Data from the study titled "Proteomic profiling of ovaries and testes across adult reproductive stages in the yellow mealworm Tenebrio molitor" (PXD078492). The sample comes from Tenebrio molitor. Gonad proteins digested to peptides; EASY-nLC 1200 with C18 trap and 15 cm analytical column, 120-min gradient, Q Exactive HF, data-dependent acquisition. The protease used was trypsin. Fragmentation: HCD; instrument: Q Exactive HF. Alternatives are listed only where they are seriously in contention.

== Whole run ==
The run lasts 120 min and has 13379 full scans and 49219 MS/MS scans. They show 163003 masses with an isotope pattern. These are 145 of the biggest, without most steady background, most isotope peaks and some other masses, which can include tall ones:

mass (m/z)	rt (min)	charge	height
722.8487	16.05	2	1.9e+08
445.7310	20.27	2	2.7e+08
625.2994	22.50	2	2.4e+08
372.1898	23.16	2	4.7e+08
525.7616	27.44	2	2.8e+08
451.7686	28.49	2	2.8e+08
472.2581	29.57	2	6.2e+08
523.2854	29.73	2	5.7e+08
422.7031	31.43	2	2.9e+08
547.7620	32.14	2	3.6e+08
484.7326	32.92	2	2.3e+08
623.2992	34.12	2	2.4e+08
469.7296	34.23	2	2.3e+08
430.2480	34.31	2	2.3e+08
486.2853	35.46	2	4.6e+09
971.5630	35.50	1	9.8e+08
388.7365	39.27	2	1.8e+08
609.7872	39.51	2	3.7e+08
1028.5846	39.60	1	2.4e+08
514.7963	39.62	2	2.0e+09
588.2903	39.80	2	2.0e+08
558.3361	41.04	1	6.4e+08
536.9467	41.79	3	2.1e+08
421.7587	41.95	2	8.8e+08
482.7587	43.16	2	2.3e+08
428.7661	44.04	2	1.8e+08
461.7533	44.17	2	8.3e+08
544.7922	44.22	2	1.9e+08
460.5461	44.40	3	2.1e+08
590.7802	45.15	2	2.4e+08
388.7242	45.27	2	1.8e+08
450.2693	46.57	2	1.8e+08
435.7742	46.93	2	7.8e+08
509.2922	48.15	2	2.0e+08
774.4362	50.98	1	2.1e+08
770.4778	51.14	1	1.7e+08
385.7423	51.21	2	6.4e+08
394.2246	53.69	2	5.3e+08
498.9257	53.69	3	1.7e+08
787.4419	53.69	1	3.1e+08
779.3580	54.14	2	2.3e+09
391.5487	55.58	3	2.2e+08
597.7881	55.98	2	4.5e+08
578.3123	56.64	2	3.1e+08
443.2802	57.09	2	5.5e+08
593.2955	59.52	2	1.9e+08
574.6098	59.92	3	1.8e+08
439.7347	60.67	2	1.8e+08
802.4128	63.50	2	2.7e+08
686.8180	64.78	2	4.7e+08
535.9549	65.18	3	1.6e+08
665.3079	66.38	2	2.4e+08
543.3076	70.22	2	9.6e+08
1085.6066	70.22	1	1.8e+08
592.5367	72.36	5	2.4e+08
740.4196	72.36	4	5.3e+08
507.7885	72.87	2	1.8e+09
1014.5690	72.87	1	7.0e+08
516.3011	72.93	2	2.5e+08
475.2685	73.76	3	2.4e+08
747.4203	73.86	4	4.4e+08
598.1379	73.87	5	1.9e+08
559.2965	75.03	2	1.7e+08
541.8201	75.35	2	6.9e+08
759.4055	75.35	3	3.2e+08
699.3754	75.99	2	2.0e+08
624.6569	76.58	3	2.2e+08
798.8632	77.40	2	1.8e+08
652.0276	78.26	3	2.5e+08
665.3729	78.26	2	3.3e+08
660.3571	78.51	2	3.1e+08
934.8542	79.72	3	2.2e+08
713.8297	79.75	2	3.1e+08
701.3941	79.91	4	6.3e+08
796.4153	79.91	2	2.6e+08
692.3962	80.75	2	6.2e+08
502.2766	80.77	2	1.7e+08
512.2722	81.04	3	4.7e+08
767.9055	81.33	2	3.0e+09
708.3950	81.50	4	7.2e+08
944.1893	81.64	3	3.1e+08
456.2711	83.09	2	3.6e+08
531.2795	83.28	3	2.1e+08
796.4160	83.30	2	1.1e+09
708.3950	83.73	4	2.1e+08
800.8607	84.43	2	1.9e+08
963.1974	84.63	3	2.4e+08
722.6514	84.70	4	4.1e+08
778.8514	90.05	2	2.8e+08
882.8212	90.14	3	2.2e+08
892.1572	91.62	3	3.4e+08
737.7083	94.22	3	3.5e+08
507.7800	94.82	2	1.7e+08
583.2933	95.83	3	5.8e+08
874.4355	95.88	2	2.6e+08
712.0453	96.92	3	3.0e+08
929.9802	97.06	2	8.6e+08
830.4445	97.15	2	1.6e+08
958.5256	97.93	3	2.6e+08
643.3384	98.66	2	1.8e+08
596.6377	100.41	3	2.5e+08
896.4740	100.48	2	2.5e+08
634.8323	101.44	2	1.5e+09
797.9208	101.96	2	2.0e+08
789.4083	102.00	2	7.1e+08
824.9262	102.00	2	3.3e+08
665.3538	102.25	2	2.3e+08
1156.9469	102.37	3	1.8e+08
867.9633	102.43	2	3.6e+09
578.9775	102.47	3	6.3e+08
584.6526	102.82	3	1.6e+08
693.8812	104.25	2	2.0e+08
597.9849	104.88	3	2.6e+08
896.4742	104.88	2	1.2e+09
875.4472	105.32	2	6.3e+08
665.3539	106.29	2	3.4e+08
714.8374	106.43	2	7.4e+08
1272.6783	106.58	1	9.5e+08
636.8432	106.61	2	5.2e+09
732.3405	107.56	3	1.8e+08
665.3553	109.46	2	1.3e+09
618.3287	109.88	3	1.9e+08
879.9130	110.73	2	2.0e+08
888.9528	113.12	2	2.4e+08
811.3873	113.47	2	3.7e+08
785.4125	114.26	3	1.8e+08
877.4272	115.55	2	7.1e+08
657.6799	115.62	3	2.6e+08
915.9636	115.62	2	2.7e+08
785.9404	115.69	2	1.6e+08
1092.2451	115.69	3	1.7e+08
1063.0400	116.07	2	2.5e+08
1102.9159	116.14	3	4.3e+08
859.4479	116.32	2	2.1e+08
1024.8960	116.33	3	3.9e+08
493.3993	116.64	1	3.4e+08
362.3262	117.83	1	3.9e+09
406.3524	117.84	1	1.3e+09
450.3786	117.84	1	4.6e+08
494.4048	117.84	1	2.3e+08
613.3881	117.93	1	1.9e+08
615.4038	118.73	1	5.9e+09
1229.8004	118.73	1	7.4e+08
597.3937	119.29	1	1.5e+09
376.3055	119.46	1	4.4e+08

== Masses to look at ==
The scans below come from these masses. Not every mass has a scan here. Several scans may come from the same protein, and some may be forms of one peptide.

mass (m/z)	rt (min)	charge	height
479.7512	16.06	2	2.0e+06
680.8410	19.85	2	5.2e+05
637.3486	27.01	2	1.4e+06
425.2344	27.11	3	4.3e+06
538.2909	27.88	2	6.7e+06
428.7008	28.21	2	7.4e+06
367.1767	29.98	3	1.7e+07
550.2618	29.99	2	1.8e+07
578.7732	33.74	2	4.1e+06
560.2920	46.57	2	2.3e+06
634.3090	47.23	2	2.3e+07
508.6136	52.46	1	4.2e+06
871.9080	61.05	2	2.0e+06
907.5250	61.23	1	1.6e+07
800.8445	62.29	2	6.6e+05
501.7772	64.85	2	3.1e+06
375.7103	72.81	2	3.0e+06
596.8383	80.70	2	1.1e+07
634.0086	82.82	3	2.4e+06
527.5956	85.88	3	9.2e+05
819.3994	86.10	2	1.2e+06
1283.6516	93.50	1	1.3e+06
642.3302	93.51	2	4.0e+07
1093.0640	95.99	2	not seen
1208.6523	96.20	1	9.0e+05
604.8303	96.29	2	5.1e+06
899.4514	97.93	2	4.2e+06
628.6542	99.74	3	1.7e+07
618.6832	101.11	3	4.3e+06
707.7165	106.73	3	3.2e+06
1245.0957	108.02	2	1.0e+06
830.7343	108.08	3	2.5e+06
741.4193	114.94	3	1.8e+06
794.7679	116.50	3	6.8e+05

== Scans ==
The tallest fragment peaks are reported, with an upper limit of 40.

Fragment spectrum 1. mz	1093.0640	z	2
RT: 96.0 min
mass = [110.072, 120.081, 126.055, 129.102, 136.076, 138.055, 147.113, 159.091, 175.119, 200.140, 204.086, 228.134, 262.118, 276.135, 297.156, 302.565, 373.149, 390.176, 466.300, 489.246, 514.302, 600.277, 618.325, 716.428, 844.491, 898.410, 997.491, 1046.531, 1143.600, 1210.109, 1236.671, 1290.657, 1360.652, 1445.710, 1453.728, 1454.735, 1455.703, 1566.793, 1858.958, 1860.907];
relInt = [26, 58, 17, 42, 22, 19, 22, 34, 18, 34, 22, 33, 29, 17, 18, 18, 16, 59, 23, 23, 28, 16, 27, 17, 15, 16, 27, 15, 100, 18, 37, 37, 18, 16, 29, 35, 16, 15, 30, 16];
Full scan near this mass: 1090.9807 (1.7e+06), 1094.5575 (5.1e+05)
Peak assignments:
ion	m/z
y1 +K	147.113
y6	716.428
y10	1046.531
y11 +P	1143.600
y12 +F	1290.657
y13 +Y	1453.728
y14 +I	1566.793
b2 +FN	262.118
b3 +Q	390.176
b4 +V	489.246
y1-H2O	129.102
b3-NH3	373.149
b5-NH3	600.277
internal-QV-CO	200.140
internal-QV	228.134
Imm-F	120.081
Imm-Y	136.076
y13 iso1	1454.735
Top candidate: FNQVQIYFPGASDKNDIVK with an M+2 precursor
Certainty: 99%

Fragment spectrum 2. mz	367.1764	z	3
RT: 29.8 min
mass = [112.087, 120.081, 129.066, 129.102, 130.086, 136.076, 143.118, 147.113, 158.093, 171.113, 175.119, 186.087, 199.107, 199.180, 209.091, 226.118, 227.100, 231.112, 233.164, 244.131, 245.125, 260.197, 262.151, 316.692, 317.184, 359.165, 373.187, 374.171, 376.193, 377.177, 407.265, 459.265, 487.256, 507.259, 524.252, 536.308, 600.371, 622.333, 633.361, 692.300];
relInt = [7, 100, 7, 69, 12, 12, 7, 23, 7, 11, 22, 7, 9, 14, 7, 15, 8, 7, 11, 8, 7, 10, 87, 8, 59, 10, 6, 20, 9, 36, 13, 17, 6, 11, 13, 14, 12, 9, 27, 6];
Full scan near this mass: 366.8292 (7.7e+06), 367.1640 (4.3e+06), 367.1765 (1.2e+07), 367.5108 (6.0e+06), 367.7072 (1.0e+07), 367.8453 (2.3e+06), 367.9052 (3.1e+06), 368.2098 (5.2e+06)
Peak assignments:
ion	m/z
y1 +R	175.119
y2 +S	262.151
y3 +D	377.177
y4 +F	524.252
b2 +DK	244.131
y1-NH3	158.093
y2-NH3	245.125
y3-H2O	359.165
y6-NH3	692.300
b2-H2O	226.118
b2-NH3	227.100
b3-H2O	373.187
b3-NH3	374.171
internal-GQ	186.087
Imm-R-NH3	112.087
Imm-F	120.081
Top candidate: DKFGQFDSR
Certainty: 98%

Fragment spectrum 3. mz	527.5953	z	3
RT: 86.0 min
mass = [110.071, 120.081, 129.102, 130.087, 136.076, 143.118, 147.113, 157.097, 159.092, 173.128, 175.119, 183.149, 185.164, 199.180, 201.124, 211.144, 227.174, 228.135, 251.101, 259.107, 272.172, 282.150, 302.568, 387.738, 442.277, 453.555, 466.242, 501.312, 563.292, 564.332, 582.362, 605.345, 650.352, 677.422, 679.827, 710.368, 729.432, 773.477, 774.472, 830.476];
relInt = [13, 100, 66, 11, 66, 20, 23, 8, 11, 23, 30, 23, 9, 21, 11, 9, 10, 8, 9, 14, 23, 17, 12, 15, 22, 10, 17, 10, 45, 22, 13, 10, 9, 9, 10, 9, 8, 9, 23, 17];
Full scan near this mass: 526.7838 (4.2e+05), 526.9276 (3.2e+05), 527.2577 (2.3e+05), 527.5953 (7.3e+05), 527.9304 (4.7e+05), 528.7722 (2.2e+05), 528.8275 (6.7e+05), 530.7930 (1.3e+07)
Peak assignments:
ion	m/z
y1 +R	175.119
y4 +SFG	466.242
y5 +P	563.292
y5(2+)	282.150
y6 +F	710.368
Imm-F	120.081
Top candidate: APNTASVTEFPSFGR
Certainty: 90%

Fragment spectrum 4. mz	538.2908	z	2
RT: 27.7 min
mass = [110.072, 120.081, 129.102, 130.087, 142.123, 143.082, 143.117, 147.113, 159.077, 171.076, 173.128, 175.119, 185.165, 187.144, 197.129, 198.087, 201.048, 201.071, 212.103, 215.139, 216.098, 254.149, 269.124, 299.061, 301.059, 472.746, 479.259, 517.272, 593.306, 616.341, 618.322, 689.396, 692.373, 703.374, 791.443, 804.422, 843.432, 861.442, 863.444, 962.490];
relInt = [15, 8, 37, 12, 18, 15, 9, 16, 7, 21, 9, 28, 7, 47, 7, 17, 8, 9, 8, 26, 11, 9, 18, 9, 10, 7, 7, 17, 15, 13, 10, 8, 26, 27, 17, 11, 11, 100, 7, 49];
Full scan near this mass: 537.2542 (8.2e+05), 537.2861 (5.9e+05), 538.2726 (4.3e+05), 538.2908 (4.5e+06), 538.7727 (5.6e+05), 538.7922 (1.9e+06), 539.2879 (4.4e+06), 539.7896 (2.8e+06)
Peak assignments:
ion	m/z
y1 +R	175.119
y4 +NVE	517.272
y5 +V	616.341
y6 +S	703.374
y7 +T	804.422
y8 +G	861.442
y9 +T	962.490
b2 +IT	215.139
y8-H2O	843.432
y9-H2O(2+)	472.746
b2-H2O	197.129
b3-H2O	254.149
a2	187.144
internal-TG	159.077
Top candidate: ITGTSVNVER
Certainty: 99%

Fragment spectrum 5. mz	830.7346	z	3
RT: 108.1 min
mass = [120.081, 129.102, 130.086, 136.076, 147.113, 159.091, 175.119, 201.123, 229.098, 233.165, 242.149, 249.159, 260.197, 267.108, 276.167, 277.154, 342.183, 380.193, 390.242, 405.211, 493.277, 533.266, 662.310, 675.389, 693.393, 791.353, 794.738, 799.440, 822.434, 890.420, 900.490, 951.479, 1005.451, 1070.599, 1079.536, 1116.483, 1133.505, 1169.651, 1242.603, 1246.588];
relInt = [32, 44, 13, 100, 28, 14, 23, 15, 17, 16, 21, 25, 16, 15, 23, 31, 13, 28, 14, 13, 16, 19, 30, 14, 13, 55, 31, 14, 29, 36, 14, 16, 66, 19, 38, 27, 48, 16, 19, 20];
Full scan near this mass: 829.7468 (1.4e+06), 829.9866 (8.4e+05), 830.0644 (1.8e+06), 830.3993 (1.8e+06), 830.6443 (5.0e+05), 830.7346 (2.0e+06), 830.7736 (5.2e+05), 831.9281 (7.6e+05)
Peak assignments:
ion	m/z
y1 +R	175.119
y2 +T	276.167
y3 +E	405.211
y4 +Q	533.266
y5 +E	662.310
y6 +E	791.353
y7 +V	890.420
y8 +D	1005.451
y9 +Q	1133.505
y10 +L	1246.588
b2 +EH	267.108
b3 +L	380.193
b4 +I	493.277
b6 +SL	693.393
b7 +E	822.434
b8 +E	951.479
b9 +Q	1079.536
b10 +Y	1242.603
y9-NH3	1116.483
b6-H2O	675.389
internal-IS	201.123
internal-LQ	242.149
internal-YL-CO	249.159
internal-YL	277.154
Imm-Y	136.076
Top candidate: EHLISLEEQYLQDVEEQETR with an M+2 precursor
Certainty: 99%

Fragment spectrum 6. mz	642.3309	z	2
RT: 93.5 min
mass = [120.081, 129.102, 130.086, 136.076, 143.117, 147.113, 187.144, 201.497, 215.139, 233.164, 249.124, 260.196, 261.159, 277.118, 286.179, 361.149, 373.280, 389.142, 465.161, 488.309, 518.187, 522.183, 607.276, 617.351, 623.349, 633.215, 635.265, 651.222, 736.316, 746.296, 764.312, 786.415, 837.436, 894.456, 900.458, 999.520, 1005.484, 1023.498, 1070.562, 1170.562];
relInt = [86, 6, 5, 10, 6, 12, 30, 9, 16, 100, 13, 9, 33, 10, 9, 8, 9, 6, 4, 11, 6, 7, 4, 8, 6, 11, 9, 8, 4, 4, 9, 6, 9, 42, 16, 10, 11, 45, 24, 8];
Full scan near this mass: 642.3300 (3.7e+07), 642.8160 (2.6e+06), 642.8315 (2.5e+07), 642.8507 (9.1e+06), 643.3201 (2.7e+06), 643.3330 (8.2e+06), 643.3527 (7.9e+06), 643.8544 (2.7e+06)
Peak assignments:
ion	m/z
y1 +K	147.113
y2 +I	260.196
y3 +I	373.280
y4 +D	488.309
y5 +E	617.351
y7 +GY	837.436
y8 +G	894.456
y9 +E	1023.498
y10 +F	1170.562
b2 +LF	261.159
y1-H2O	129.102
y1-NH3	130.086
y9-H2O	1005.484
a2	233.164
internal-FE-CO	249.124
internal-FE	277.118
internal-GYED	465.161
Imm-F	120.081
Imm-Y	136.076
Top candidate: LFEGGYEDIIK
Certainty: 99%
Probable co-eluting peptide: TIAVNYFSTLR (2+, m/z 642.85): b2 215.139, y5 623.349, y6 786.415, y7 900.458, y8 999.520, y9 1070.562

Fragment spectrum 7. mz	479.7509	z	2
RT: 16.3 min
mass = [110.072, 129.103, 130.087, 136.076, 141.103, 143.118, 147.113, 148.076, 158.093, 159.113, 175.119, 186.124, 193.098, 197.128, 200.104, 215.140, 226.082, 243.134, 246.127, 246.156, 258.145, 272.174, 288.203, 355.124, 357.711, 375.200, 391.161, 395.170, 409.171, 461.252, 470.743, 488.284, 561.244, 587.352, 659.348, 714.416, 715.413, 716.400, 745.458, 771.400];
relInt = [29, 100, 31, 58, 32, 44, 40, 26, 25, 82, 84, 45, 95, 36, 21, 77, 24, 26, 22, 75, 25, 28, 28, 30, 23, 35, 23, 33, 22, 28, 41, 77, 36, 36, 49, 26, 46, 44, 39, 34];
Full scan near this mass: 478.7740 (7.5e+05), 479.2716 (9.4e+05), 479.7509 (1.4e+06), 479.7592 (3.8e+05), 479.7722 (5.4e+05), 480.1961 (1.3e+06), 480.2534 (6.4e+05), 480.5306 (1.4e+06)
Peak assignments:
ion	m/z
y1 +R	175.119
y2 +A	246.156
y3 +E	375.200
y4 +L	488.284
y5 +V	587.352
y6 +E	716.400
y1-NH3	158.093
b2-NH3	226.082
b3-NH3	355.124
precursor-H2O(2+)	470.743
Top candidate: QNEVLEAR
Certainty: 99%

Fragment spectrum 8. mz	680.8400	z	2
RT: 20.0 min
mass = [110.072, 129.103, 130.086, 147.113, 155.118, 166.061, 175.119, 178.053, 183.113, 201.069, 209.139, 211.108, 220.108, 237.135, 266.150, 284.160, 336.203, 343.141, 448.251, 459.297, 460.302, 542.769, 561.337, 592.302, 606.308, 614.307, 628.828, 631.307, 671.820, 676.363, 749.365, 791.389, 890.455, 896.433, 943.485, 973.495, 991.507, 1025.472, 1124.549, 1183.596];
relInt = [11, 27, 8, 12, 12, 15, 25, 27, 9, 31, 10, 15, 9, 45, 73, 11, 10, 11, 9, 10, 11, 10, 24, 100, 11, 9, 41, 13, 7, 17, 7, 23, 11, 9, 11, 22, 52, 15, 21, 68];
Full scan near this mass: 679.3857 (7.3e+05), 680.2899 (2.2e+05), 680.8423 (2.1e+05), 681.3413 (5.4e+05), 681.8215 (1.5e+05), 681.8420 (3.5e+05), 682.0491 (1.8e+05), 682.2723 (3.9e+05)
Peak assignments:
ion	m/z
y1 +K	147.113
y6	749.365
y7 +F	896.433
y8 +E	1025.472
y9 +V	1124.549
y10(2+) +H	631.307
b2 +VH	237.135
b3 +V	336.203
y1-H2O	129.103
y1-NH3	130.086
a2	209.139
Imm-H	110.072
Top candidate: VHVEFTEKEDK
Certainty: 99%

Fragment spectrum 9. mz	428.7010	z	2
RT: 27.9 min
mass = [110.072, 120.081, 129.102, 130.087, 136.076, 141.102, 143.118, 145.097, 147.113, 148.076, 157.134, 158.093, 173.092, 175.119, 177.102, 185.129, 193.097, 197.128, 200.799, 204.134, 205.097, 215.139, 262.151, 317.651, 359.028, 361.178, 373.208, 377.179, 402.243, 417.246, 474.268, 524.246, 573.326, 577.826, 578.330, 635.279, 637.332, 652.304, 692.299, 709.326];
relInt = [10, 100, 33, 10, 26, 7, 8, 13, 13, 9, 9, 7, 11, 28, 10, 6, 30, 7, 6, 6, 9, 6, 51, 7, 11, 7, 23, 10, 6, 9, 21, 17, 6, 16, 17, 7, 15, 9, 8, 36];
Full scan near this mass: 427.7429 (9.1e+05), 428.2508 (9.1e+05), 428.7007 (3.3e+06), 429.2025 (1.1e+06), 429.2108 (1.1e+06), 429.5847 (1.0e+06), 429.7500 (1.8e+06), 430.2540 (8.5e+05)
Against scan 2, the neutral mass is about 243.12 Da lighter. Shared peaks include scan 2's y1, y2, y3 and y4.
Peak assignments:
ion	m/z
y1 +R	175.119
y2 +S	262.151
y3 +D	377.179
y4 +F	524.246
y5 +Q	652.304
y6 +G	709.326
b2 +FG	205.097
y1-NH3	158.093
y5-NH3	635.279
y5-H2O(2+)	317.651
y6-NH3	692.299
a2	177.102
Imm-F	120.081
Top candidate: FGQFDSR
Certainty: 99%

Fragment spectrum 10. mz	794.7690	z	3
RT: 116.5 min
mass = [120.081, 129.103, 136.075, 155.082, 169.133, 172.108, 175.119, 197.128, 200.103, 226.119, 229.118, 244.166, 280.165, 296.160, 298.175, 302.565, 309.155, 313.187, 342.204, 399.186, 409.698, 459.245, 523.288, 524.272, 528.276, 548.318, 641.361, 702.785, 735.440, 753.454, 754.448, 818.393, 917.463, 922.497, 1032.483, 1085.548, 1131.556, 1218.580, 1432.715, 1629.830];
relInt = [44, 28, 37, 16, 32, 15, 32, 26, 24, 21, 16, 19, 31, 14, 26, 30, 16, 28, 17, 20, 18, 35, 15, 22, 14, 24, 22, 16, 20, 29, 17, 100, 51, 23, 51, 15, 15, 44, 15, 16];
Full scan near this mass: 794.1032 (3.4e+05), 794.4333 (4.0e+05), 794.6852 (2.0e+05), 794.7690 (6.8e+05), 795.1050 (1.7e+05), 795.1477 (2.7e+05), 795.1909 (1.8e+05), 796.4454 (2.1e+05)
Peak assignments:
ion	m/z
y1 +R	175.119
y3 +FH	459.245
y6 +PFD	818.393
y6(2+)	409.698
y7 +V	917.463
y8 +D	1032.483
y9 +V	1131.556
y10 +S	1218.580
y12 +TI	1432.715
b2 +QA	200.103
b3 +L	313.187
b7	753.454
b3-NH3	296.160
b5-H2O	523.288
b5-NH3	524.272
b7-H2O	735.440
a2	172.108
internal-VP-CO	169.133
internal-VP	197.128
internal-LD	229.118
internal-PVT-H2O	280.165
internal-PVT	298.175
internal-LLD	342.204
Imm-F	120.081
Top candidate: QALLDLVPVTISVDVPFDFHR with an M+1 precursor
Certainty: 99%

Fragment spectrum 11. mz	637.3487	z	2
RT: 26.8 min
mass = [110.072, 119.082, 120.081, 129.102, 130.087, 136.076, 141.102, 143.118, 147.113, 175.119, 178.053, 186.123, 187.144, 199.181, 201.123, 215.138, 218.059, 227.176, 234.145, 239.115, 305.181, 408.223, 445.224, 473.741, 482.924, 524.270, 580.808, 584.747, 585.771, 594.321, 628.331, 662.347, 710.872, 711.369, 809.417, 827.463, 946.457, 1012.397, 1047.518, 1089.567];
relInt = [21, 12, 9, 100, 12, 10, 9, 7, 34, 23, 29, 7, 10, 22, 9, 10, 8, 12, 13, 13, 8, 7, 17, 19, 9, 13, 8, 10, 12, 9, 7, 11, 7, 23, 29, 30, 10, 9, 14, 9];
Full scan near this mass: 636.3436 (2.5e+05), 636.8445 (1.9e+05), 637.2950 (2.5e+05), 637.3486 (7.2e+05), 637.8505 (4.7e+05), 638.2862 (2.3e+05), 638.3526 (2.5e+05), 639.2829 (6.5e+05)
Peak assignments:
ion	m/z
y1 +K	147.113
y2 +S	234.145
y3 +A	305.181
y6 +QTQ	662.347
y7 +F	809.417
y8(2+) +H	473.741
y9 +T	1047.518
y9(2+)	524.270
y10(2+) +L	580.808
b2 +IL	227.176
y1-H2O	129.102
y1-NH3	130.087
a2	199.181
Imm-H	110.072
Imm-F	120.081
Top candidate: ILTHFQTQASK
Certainty: 99%

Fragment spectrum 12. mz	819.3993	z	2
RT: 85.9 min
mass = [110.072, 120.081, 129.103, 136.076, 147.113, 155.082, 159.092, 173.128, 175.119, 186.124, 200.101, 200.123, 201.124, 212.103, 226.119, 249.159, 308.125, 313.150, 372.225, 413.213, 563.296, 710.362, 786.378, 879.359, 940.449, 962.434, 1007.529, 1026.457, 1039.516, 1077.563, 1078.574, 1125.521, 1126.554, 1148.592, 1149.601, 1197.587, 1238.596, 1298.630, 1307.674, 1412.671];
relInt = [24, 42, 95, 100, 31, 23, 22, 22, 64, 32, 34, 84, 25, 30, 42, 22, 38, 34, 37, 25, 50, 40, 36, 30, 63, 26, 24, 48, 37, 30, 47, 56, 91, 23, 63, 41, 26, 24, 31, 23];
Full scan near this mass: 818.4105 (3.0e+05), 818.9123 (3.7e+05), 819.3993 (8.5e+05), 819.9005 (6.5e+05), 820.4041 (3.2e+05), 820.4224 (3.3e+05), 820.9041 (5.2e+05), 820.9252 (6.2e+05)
Peak assignments:
ion	m/z
y1 +R	175.119
y5	563.296
y6 +F	710.362
y8 +TE	940.449
y9 +V	1039.516
y10 +S	1126.554
y11 +A	1197.587
y12 +T	1298.630
y13 +N	1412.671
b2 +(cam)-AP	226.119
internal-PNT	313.150
Imm-F	120.081
Top candidate: (cam)-APNTASVTEFPSFGR
Certainty: 30%

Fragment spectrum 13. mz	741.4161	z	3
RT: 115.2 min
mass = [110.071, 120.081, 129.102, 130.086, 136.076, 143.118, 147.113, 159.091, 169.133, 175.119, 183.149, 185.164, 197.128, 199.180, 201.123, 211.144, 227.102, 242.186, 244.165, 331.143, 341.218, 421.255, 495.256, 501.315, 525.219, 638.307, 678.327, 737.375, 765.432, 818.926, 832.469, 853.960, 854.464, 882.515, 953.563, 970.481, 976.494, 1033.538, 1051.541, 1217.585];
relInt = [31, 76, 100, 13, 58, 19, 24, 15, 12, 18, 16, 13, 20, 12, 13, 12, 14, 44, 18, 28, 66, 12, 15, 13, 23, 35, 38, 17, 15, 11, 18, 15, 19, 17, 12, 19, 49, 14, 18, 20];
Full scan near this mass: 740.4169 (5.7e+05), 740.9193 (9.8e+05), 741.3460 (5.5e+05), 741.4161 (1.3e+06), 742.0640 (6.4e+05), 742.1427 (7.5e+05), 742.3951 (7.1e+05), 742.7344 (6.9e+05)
Peak assignments:
ion	m/z
y1 +K	147.113
y2 +P	244.165
y3 +P	341.218
b2 +KI	242.186
b8	970.481
y1-H2O	129.102
y1-NH3	130.086
b14-H2O(2+)	818.926
Top candidate: KIQDELENIVTEEIIIPPK with an M+1 precursor
Certainty: 65%

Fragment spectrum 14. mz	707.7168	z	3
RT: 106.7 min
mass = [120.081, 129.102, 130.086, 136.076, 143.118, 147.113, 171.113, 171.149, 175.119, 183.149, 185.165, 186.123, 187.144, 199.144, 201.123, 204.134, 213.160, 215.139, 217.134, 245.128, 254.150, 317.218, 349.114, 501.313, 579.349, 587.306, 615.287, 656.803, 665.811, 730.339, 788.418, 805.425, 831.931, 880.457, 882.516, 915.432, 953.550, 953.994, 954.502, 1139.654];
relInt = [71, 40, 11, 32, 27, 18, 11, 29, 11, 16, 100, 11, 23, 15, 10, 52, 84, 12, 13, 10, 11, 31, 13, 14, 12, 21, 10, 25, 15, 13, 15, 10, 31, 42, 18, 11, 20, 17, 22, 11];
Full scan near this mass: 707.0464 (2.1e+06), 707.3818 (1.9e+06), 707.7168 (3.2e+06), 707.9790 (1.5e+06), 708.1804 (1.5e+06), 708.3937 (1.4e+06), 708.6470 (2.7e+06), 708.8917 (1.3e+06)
Peak assignments:
ion	m/z
y1 +K	147.113
y2 +G	204.134
y3 +I	317.218
y10(2+)	579.349
y14(2+)	788.418
y15(2+) +S	831.931
y16(2+) +P	880.457
y16(3+)	587.306
y17(2+) +F	953.994
b2 +IV	213.160
y1-H2O	129.102
y1-NH3	130.086
y2-H2O	186.123
a2	185.165
internal-IG-CO	143.118
internal-IG	171.113
internal-IT-CO	187.144
internal-IT	215.139
internal-FP-CO	217.134
internal-FP	245.128
Imm-F	120.081
y17(2+) iso1	954.502
Top candidate: IVFPSSTDDDREIITIIGK with an M+2 precursor
Certainty: 90%

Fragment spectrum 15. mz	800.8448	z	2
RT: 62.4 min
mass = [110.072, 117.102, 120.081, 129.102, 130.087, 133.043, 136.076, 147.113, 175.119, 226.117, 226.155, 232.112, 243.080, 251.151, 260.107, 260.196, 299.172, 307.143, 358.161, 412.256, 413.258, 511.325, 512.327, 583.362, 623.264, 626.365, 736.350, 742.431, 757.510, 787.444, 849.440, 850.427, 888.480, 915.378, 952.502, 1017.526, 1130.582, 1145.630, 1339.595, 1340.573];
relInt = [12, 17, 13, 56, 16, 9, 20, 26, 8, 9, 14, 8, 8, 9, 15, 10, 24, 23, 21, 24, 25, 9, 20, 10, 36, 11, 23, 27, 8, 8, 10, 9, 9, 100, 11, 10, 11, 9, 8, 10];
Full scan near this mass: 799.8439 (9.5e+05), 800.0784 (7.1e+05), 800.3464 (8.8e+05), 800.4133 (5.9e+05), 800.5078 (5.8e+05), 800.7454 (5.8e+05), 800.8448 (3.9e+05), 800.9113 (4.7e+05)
Peak assignments:
ion	m/z
y1 +K	147.113
y2 +C(cam)	307.143
y5 +GC(cam)V	623.264
y6 +I	736.350
y7 +I	849.440
y11	1339.595
b2 +VC(cam)	260.107
y1-H2O	129.102
y1-NH3	130.087
a2	232.112
Imm-C(cam)	133.043
Top candidate: VC(cam)TDNC(cam)IIGC(cam)VC(cam)K with an M+2 precursor
Certainty: 98%

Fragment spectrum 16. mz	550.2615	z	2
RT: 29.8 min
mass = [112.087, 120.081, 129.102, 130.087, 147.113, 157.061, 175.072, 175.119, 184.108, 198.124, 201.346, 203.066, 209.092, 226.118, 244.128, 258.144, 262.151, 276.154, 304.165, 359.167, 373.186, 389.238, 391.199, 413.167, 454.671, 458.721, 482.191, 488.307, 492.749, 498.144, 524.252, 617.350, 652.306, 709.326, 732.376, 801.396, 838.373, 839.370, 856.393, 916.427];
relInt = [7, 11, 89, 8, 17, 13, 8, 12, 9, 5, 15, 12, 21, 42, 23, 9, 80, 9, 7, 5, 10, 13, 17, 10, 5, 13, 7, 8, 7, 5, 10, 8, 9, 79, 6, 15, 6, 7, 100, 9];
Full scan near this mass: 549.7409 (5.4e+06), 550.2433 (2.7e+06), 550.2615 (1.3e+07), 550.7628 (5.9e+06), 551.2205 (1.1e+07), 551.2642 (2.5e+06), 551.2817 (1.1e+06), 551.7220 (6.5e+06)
The same neutral mass as scan 2, at another charge and at about the same time. The peaks in common include scan 2's b2, y1, y2 and y4.
Peak assignments:
ion	m/z
y1 +R	175.119
y2 +S	262.151
y4 +FD	524.252
y5 +Q	652.306
y6 +G	709.326
y7 +F	856.393
y8(2+) +K	492.749
b2 +DK	244.128
b3 +F	391.199
b7	838.373
y3-H2O	359.167
y7-NH3	839.370
b2-H2O	226.118
b3-H2O	373.186
internal-DS-CO	175.072
internal-DS	203.066
Imm-R-NH3	112.087
Imm-F	120.081
Top candidate: DKFGQFDSR
Certainty: 99%

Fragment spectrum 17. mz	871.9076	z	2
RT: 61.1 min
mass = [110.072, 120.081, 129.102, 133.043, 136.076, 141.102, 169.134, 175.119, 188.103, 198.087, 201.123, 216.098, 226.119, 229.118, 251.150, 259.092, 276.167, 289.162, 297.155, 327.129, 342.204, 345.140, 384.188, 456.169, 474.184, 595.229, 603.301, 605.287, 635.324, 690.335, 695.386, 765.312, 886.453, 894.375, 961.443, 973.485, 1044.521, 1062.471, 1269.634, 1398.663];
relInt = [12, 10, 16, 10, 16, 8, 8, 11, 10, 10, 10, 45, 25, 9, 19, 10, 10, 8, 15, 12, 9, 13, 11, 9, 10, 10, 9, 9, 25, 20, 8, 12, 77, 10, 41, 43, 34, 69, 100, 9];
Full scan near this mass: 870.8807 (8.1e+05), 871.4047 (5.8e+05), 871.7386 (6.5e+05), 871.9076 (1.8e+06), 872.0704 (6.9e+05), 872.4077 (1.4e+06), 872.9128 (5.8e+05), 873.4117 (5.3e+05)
Peak assignments:
ion	m/z
y1 +R	175.119
y3 +GG	289.162
y6 +GAW	603.301
y7 +S	690.335
y9 +PV	886.453
y10 +S	973.485
y11 +A	1044.521
y13 +PQ	1269.634
y13(2+)	635.324
b2 +NT	216.098
b3 +E	345.140
b4 +E	474.184
b2-H2O	198.087
b3-H2O	327.129
b4-H2O	456.169
a2	188.103
internal-PQ	226.119
internal-EE	259.092
internal-PQA	297.155
internal-PQAS	384.188
Top candidate: NTEEPQASPVSGAWGGR
Certainty: 99%

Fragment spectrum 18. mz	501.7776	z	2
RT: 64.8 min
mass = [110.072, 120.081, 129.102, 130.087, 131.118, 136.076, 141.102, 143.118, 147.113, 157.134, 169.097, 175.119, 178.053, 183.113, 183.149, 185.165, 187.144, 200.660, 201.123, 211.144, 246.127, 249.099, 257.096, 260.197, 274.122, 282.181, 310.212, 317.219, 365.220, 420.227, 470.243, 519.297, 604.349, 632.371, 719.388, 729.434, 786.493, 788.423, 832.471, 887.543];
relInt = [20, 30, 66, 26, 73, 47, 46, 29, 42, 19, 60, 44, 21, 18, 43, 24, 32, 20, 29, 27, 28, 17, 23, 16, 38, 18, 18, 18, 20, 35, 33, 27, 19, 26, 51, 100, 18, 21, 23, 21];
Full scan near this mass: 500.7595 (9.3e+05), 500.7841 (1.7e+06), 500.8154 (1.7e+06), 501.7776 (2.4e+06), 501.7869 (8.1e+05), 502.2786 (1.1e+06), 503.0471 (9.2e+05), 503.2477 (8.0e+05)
Peak assignments:
ion	m/z
y1 +K	147.113
y2 +I	260.197
y3 +C(cam)	420.227
y4 +V	519.297
y6 +PL	729.434
y6(2+)	365.220
b2 +IC(cam)	274.122
y1-H2O	129.102
y1-NH3	130.087
a2	246.127
internal-PLV	310.212
internal-C(cam)PLV	470.243
Top candidate: IC(cam)PLVC(cam)IK
Certainty: 99%

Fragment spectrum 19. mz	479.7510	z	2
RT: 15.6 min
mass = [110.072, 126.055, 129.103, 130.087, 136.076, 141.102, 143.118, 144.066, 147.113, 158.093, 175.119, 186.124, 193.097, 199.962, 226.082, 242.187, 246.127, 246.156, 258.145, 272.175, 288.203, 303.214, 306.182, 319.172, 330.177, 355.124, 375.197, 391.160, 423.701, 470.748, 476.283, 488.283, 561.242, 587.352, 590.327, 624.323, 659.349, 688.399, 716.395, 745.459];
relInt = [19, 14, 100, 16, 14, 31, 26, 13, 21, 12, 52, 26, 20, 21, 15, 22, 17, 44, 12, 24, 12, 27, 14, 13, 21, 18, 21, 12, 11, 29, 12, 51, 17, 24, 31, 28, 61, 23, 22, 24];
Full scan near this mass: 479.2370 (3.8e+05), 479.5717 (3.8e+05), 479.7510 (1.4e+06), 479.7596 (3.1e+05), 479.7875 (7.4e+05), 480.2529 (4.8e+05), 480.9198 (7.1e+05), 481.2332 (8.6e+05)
The same precursor as scan 7. Recurring here: that scan's y1, y2, y3, y4, y5 and y6.
Peak assignments:
ion	m/z
y1 +R	175.119
y2 +A	246.156
y3 +E	375.197
y4 +L	488.283
y5 +V	587.352
y6 +E	716.395
y1-NH3	158.093
b2-NH3	226.082
b3-NH3	355.124
precursor-H2O(2+)	470.748
Top candidate: QNEVLEAR
Certainty: 99%

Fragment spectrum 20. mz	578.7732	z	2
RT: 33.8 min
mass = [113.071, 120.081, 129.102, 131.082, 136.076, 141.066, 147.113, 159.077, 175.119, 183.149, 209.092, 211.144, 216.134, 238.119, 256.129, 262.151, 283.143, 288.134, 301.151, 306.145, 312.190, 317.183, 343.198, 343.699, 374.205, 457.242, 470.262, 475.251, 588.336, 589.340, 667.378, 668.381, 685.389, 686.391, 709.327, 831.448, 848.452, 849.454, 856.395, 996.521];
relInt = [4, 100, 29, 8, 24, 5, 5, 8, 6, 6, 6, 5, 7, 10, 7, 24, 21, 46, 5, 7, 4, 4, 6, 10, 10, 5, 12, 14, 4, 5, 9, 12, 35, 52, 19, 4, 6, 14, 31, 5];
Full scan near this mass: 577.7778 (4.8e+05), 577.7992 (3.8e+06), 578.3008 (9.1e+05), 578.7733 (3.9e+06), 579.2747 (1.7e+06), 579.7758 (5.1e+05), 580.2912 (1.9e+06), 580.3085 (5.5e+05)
Peak assignments:
ion	m/z
y1 +R	175.119
y2 +S	262.151
y6	709.327
y7 +F	856.395
b2 +D(cam)K	301.151
b2-H2O	283.143
Imm-F	120.081
Top candidate: D(cam)KFGQFDSR
Certainty: 30%
Next best: (cam)-DKFGQFDSR, 20%; DK(cam)FGQFDSR, 10%
The doubt is over which residue is modified.

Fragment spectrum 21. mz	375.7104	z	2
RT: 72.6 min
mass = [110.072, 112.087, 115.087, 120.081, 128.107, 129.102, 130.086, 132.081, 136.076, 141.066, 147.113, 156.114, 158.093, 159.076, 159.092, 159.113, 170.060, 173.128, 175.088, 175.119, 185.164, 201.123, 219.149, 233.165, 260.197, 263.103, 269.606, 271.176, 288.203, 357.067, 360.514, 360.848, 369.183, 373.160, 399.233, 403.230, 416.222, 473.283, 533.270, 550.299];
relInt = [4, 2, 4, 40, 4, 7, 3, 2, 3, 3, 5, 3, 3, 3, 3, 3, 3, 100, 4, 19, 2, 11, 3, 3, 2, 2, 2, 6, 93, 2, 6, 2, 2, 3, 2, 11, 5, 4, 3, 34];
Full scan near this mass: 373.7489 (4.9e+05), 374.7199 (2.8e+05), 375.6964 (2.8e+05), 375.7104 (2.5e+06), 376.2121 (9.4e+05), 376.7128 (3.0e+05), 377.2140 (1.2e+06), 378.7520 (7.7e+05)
Peak assignments: no ion series assigned
Top candidate: no peptide assigned

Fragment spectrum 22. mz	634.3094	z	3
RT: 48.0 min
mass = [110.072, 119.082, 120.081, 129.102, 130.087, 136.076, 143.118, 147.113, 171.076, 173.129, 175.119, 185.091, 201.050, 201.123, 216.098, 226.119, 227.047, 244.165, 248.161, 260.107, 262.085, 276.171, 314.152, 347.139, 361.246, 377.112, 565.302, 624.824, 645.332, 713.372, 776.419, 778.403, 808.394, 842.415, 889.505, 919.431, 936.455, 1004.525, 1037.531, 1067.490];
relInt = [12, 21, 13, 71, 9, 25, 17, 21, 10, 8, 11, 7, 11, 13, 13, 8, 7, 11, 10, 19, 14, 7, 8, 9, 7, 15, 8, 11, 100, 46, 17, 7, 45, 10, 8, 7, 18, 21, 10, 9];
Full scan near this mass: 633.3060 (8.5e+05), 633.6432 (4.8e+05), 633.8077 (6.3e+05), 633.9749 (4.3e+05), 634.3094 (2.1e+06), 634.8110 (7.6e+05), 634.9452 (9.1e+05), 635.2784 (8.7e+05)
Peak assignments:
ion	m/z
y1 +R	175.119
y11(2+)	565.302
y14(2+) +PQA	713.372
y16(2+) +EE	842.415
b2 +NT	216.098
Top candidate: NTEEPQASPVSGAWGGRR with an M+2 precursor
Certainty: 60%

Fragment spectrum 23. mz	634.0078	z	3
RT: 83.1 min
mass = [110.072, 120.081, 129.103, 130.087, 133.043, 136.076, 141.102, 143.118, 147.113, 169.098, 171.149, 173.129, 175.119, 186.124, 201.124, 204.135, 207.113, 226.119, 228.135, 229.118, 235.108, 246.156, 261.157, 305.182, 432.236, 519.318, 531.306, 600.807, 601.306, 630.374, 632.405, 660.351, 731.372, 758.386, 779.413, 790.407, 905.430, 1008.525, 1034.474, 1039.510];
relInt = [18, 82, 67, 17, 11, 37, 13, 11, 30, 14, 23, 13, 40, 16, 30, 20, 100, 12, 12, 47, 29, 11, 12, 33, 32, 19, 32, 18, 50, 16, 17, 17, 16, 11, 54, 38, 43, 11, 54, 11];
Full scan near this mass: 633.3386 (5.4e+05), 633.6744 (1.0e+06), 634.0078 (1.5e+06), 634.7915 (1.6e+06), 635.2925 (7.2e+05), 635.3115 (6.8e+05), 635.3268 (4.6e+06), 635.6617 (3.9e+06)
Peak assignments:
ion	m/z
y1 +K	147.113
y2 +G	204.135
y3 +T	305.182
y5 +TI	519.318
y6 +I	632.405
y15(2+)	779.413
b2 +ID	229.118
y1-H2O	129.103
y1-NH3	130.087
y2-H2O	186.124
a2	201.124
Top candidate: IDLPAEGDKNDVITITGK with an M+1 precursor
Certainty: 90%

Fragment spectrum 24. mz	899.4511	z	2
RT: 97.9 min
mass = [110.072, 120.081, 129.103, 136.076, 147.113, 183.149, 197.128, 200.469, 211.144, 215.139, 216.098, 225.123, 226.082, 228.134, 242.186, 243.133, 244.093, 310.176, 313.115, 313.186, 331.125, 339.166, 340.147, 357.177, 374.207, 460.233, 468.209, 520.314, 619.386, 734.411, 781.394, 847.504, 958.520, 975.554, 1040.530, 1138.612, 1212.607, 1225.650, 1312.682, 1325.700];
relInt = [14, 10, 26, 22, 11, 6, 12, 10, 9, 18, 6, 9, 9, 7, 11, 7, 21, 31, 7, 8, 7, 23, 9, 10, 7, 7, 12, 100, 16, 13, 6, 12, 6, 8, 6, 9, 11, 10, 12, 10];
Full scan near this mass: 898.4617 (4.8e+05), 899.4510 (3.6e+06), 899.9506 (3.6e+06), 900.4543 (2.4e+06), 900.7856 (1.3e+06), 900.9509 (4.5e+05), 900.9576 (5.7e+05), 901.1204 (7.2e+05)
Peak assignments:
ion	m/z
y1 +K	147.113
y2 +Y	310.176
y4 +PI	520.314
y5 +V	619.386
y6 +D	734.411
y7 +I	847.504
y8 +Q	975.554
y9 +Y	1138.612
y10 +S	1225.650
y11 +S	1312.682
b2 +EL	243.133
b3 +N	357.177
y1-H2O	129.103
y8-NH3	958.520
b2-H2O	225.123
b3-H2O	339.166
b3-NH3	340.147
b4-H2O	468.209
a2	215.139
internal-PI-CO	183.149
internal-VP	197.128
internal-PI	211.144
internal-NE-CO	216.098
internal-NE-H2O	226.082
internal-LN	228.134
internal-NE	244.093
internal-NES-H2O	313.115
internal-NES	331.125
internal-PIY	374.207
Imm-Y	136.076
Top candidate: ELNESSYQIDVPIYK
Certainty: 99%

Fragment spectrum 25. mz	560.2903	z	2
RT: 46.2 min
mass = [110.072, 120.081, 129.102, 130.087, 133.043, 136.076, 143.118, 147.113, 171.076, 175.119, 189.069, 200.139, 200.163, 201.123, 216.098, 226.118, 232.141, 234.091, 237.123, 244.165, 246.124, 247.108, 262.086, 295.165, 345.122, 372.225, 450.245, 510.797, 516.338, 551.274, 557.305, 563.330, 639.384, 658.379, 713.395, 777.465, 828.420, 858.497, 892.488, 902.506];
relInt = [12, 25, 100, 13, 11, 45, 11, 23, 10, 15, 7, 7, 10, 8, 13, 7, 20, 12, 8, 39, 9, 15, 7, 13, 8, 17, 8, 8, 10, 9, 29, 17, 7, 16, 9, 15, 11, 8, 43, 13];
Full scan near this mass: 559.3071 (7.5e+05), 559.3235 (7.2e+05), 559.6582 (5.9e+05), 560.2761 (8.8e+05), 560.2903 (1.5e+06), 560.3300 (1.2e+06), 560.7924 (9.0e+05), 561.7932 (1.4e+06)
Peak assignments:
ion	m/z
y1 +K	147.113
y2 +P	244.165
y6	658.379
y8 +TV	858.497
b2 +C(cam)T	262.086
y1-H2O	129.102
y1-NH3	130.087
b3-H2O	345.122
a1	133.043
a2	234.091
Top candidate: C(cam)TTVSVEVPK
Certainty: 90%

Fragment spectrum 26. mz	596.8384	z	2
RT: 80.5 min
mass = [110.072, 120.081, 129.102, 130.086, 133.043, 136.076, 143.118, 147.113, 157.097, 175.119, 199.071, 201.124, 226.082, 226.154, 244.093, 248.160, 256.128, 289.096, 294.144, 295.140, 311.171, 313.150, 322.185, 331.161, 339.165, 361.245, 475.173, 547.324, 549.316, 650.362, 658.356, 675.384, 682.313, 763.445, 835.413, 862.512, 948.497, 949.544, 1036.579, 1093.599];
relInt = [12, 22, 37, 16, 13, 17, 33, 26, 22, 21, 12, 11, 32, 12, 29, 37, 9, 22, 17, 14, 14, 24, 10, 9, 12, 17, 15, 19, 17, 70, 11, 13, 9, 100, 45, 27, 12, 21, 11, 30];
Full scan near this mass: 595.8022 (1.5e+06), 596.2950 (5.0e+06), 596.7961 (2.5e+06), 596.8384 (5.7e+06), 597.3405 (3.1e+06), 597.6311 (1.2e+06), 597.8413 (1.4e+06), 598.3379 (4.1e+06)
Peak assignments:
ion	m/z
y1 +R	175.119
y2 +F	322.185
y4 +QV	549.316
y5 +T	650.362
y6 +I	763.445
y7 +V	862.512
y8 +S	949.544
y9 +S	1036.579
y10 +G	1093.599
b2 +VG	157.097
b4 +SS	331.161
b4-H2O	313.150
a2	129.102
Imm-F	120.081
Top candidate: VGSSVITQVFR
Certainty: 99%

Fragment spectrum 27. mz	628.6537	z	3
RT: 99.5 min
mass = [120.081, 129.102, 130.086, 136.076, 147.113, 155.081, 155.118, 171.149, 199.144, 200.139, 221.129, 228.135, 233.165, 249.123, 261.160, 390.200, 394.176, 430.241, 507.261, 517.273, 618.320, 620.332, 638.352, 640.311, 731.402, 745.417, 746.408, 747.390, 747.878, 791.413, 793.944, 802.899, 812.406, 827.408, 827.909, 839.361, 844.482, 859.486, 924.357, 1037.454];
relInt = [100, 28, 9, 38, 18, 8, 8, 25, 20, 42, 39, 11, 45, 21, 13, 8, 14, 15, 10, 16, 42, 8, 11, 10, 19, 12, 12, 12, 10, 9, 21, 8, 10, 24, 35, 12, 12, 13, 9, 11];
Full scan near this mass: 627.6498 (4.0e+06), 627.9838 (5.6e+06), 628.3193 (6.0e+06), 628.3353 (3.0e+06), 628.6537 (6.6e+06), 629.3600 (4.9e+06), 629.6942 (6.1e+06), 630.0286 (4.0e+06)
Peak assignments:
ion	m/z
y1 +K	147.113
y5	618.320
y6 +K	746.408
y7 +I	859.486
y7(2+)	430.241
b2 +LF	261.160
b3 +E	390.200
b13(2+)	747.390
y1-H2O	129.102
y1-NH3	130.086
y14-H2O(2+)	802.899
a2	233.165
Imm-F	120.081
Imm-Y	136.076
Top candidate: LFEGGYEDIIKEVNEK with an M+1 precursor
Certainty: 90%

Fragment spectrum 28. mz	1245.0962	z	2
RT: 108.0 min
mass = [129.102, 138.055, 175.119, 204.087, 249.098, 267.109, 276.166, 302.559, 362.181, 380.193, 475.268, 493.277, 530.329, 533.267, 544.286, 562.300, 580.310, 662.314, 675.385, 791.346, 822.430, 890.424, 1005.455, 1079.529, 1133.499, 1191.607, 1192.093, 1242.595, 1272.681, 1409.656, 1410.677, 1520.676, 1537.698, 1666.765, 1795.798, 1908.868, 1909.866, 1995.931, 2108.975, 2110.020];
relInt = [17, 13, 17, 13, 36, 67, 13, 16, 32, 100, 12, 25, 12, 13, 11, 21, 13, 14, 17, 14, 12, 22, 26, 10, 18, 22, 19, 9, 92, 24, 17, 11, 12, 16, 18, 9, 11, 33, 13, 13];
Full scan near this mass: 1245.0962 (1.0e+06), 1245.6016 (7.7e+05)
Peak assignments:
ion	m/z
y1 +R	175.119
y2 +T	276.166
y4 +QE	533.267
y5 +E	662.314
y6 +E	791.346
y7 +V	890.424
y8 +D	1005.455
y9 +Q	1133.499
y11 +YL	1409.656
y12 +Q	1537.698
y13 +E	1666.765
y14 +E	1795.798
y15 +L	1908.868
y16 +S	1995.931
y17 +I	2108.975
b2 +EH	267.109
b3 +L	380.193
b4 +I	493.277
b5 +S	580.310
b7 +LE	822.430
b9 +EQ	1079.529
b10 +Y	1242.595
y12-NH3	1520.676
b2-H2O	249.098
b3-H2O	362.181
b4-H2O	475.268
b5-H2O	562.300
b6-H2O	675.385
y15 iso1	1909.866
Top candidate: EHLISLEEQYLQDVEEQETR with an M+1 precursor
Certainty: 99%

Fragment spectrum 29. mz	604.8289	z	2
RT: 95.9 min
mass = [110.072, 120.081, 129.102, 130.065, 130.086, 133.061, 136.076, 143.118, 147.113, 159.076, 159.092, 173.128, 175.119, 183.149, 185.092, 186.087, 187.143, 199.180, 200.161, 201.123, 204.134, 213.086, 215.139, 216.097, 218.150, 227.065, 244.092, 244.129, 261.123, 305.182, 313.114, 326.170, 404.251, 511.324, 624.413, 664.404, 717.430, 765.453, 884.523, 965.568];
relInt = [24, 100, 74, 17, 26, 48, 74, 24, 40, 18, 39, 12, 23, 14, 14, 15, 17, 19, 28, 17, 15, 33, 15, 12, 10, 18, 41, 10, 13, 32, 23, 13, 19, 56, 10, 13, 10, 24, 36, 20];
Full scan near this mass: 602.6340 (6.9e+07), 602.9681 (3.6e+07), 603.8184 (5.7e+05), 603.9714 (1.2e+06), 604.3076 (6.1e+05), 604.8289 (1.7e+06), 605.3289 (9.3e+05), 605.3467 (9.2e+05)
Peak assignments:
ion	m/z
y1 +K	147.113
y2 +G	204.134
y3 +T	305.182
y4 +V	404.251
y6 +FL	664.404
y7 +T	765.453
y9 +SL	965.568
b2 +DQ	244.092
y1-H2O	129.102
y1-NH3	130.086
b2-NH3	227.065
b3-H2O	313.114
a2	216.097
Imm-F	120.081
Top candidate: DQSLTFLVTGK
Certainty: 99%

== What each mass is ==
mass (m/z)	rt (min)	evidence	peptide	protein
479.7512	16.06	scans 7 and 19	QNEVLEAR	K Homology domain-containing protein (A0A8J6L9U6)
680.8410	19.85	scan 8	VHVEFTEKEDK	K Homology domain-containing protein (A0A8J6L9U6)
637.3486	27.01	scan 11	ILTHFQTQASK	K Homology domain-containing protein (A0A8J6L9U6)
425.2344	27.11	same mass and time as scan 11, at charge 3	ILTHFQTQASK	K Homology domain-containing protein (A0A8J6L9U6)
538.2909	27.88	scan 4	ITGTSVNVER	K Homology domain-containing protein (A0A8J6L9U6)
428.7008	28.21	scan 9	FGQFDSR	Histone H2A.V (A0A8J6HIE2)
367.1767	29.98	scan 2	DKFGQFDSR	Histone H2A.V (A0A8J6HIE2)
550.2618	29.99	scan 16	DKFGQFDSR	Histone H2A.V (A0A8J6HIE2)
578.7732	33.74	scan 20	D(cam)KFGQFDSR (only a guess)	Histone H2A.V (A0A8J6HIE2), if the peptide is right
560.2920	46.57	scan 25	C(cam)TTVSVEVPK	K Homology domain-containing protein (A0A8J6L9U6)
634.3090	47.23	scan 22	NTEEPQASPVSGAWGGRR with an M+2 precursor (uncertain)	K Homology domain-containing protein (A0A8J6L9U6), if the peptide is right
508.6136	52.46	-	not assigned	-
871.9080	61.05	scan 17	NTEEPQASPVSGAWGGR	K Homology domain-containing protein (A0A8J6L9U6)
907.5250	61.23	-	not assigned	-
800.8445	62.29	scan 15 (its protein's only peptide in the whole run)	VC(cam)TDNC(cam)IIGC(cam)VC(cam)K with an M+2 precursor	TIL domain-containing protein (A0A8J6L6M0) (rests on one peptide)
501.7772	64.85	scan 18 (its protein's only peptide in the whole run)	IC(cam)PLVC(cam)IK	TIL domain-containing protein (A0A8J6L6M0) (rests on one peptide)
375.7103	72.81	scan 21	not assigned	-
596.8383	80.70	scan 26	VGSSVITQVFR	K Homology domain-containing protein (A0A8J6L9U6)
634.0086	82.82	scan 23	IDLPAEGDKNDVITITGK with an M+1 precursor	K Homology domain-containing protein (A0A8J6L9U6)
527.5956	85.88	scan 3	APNTASVTEFPSFGR	K Homology domain-containing protein (A0A8J6L9U6)
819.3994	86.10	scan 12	(cam)-APNTASVTEFPSFGR (only a guess)	K Homology domain-containing protein (A0A8J6L9U6), if the peptide is right
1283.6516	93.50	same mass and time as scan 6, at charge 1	LFEGGYEDIIK	Histone H2A.V (A0A8J6HIE2)
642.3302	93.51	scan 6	LFEGGYEDIIK	Histone H2A.V (A0A8J6HIE2)
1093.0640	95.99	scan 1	FNQVQIYFPGASDKNDIVK with an M+2 precursor	K Homology domain-containing protein (A0A8J6L9U6)
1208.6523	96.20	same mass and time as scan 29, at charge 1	DQSLTFLVTGK	K Homology domain-containing protein (A0A8J6L9U6)
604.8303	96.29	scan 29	DQSLTFLVTGK	K Homology domain-containing protein (A0A8J6L9U6)
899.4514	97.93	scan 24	ELNESSYQIDVPIYK	K Homology domain-containing protein (A0A8J6L9U6)
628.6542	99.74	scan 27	LFEGGYEDIIKEVNEK with an M+1 precursor	Histone H2A.V (A0A8J6HIE2)
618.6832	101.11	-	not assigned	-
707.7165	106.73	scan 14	IVFPSSTDDDREIITIIGK with an M+2 precursor	K Homology domain-containing protein (A0A8J6L9U6)
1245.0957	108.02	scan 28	EHLISLEEQYLQDVEEQETR with an M+1 precursor	K Homology domain-containing protein (A0A8J6L9U6)
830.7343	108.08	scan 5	EHLISLEEQYLQDVEEQETR with an M+2 precursor	K Homology domain-containing protein (A0A8J6L9U6)
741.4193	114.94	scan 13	KIQDELENIVTEEIIIPPK with an M+1 precursor (uncertain)	K Homology domain-containing protein (A0A8J6L9U6), if the peptide is right
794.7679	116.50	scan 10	QALLDLVPVTISVDVPFDFHR with an M+1 precursor	K Homology domain-containing protein (A0A8J6L9U6)

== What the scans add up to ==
- Scans 1, 3, 4, 5, 7, 8, 10, 11, 14, 17, 19, 23, 24, 25, 26, 28 and 29: 15 peptides of K Homology domain-containing protein (GEV33_008791, A0A8J6L9U6). These scans cover residues 48-58, 99-117, 120-130, 272-281, 374-384, 510-528, 549-563, 588-605, 734-752, 926-946, 981-990, 1147-1166 and 1204-1235 of its 1236 residues. Scans 12, 13 and 22 may belong here too.
- Scans 2, 6, 9, 16 and 27: 4 peptides of Histone H2A.V (GEV33_007391, A0A8J6HIE2). These scans cover residues 1271-1286 and 1290-1298 of its 1370 residues. Scan 20 may belong here too.
- Scans 15 and 18: 2 peptides of TIL domain-containing protein (GEV33_013281, A0A8J6L6M0). These scans cover residues 210-222 and 269-276 of its 493 residues.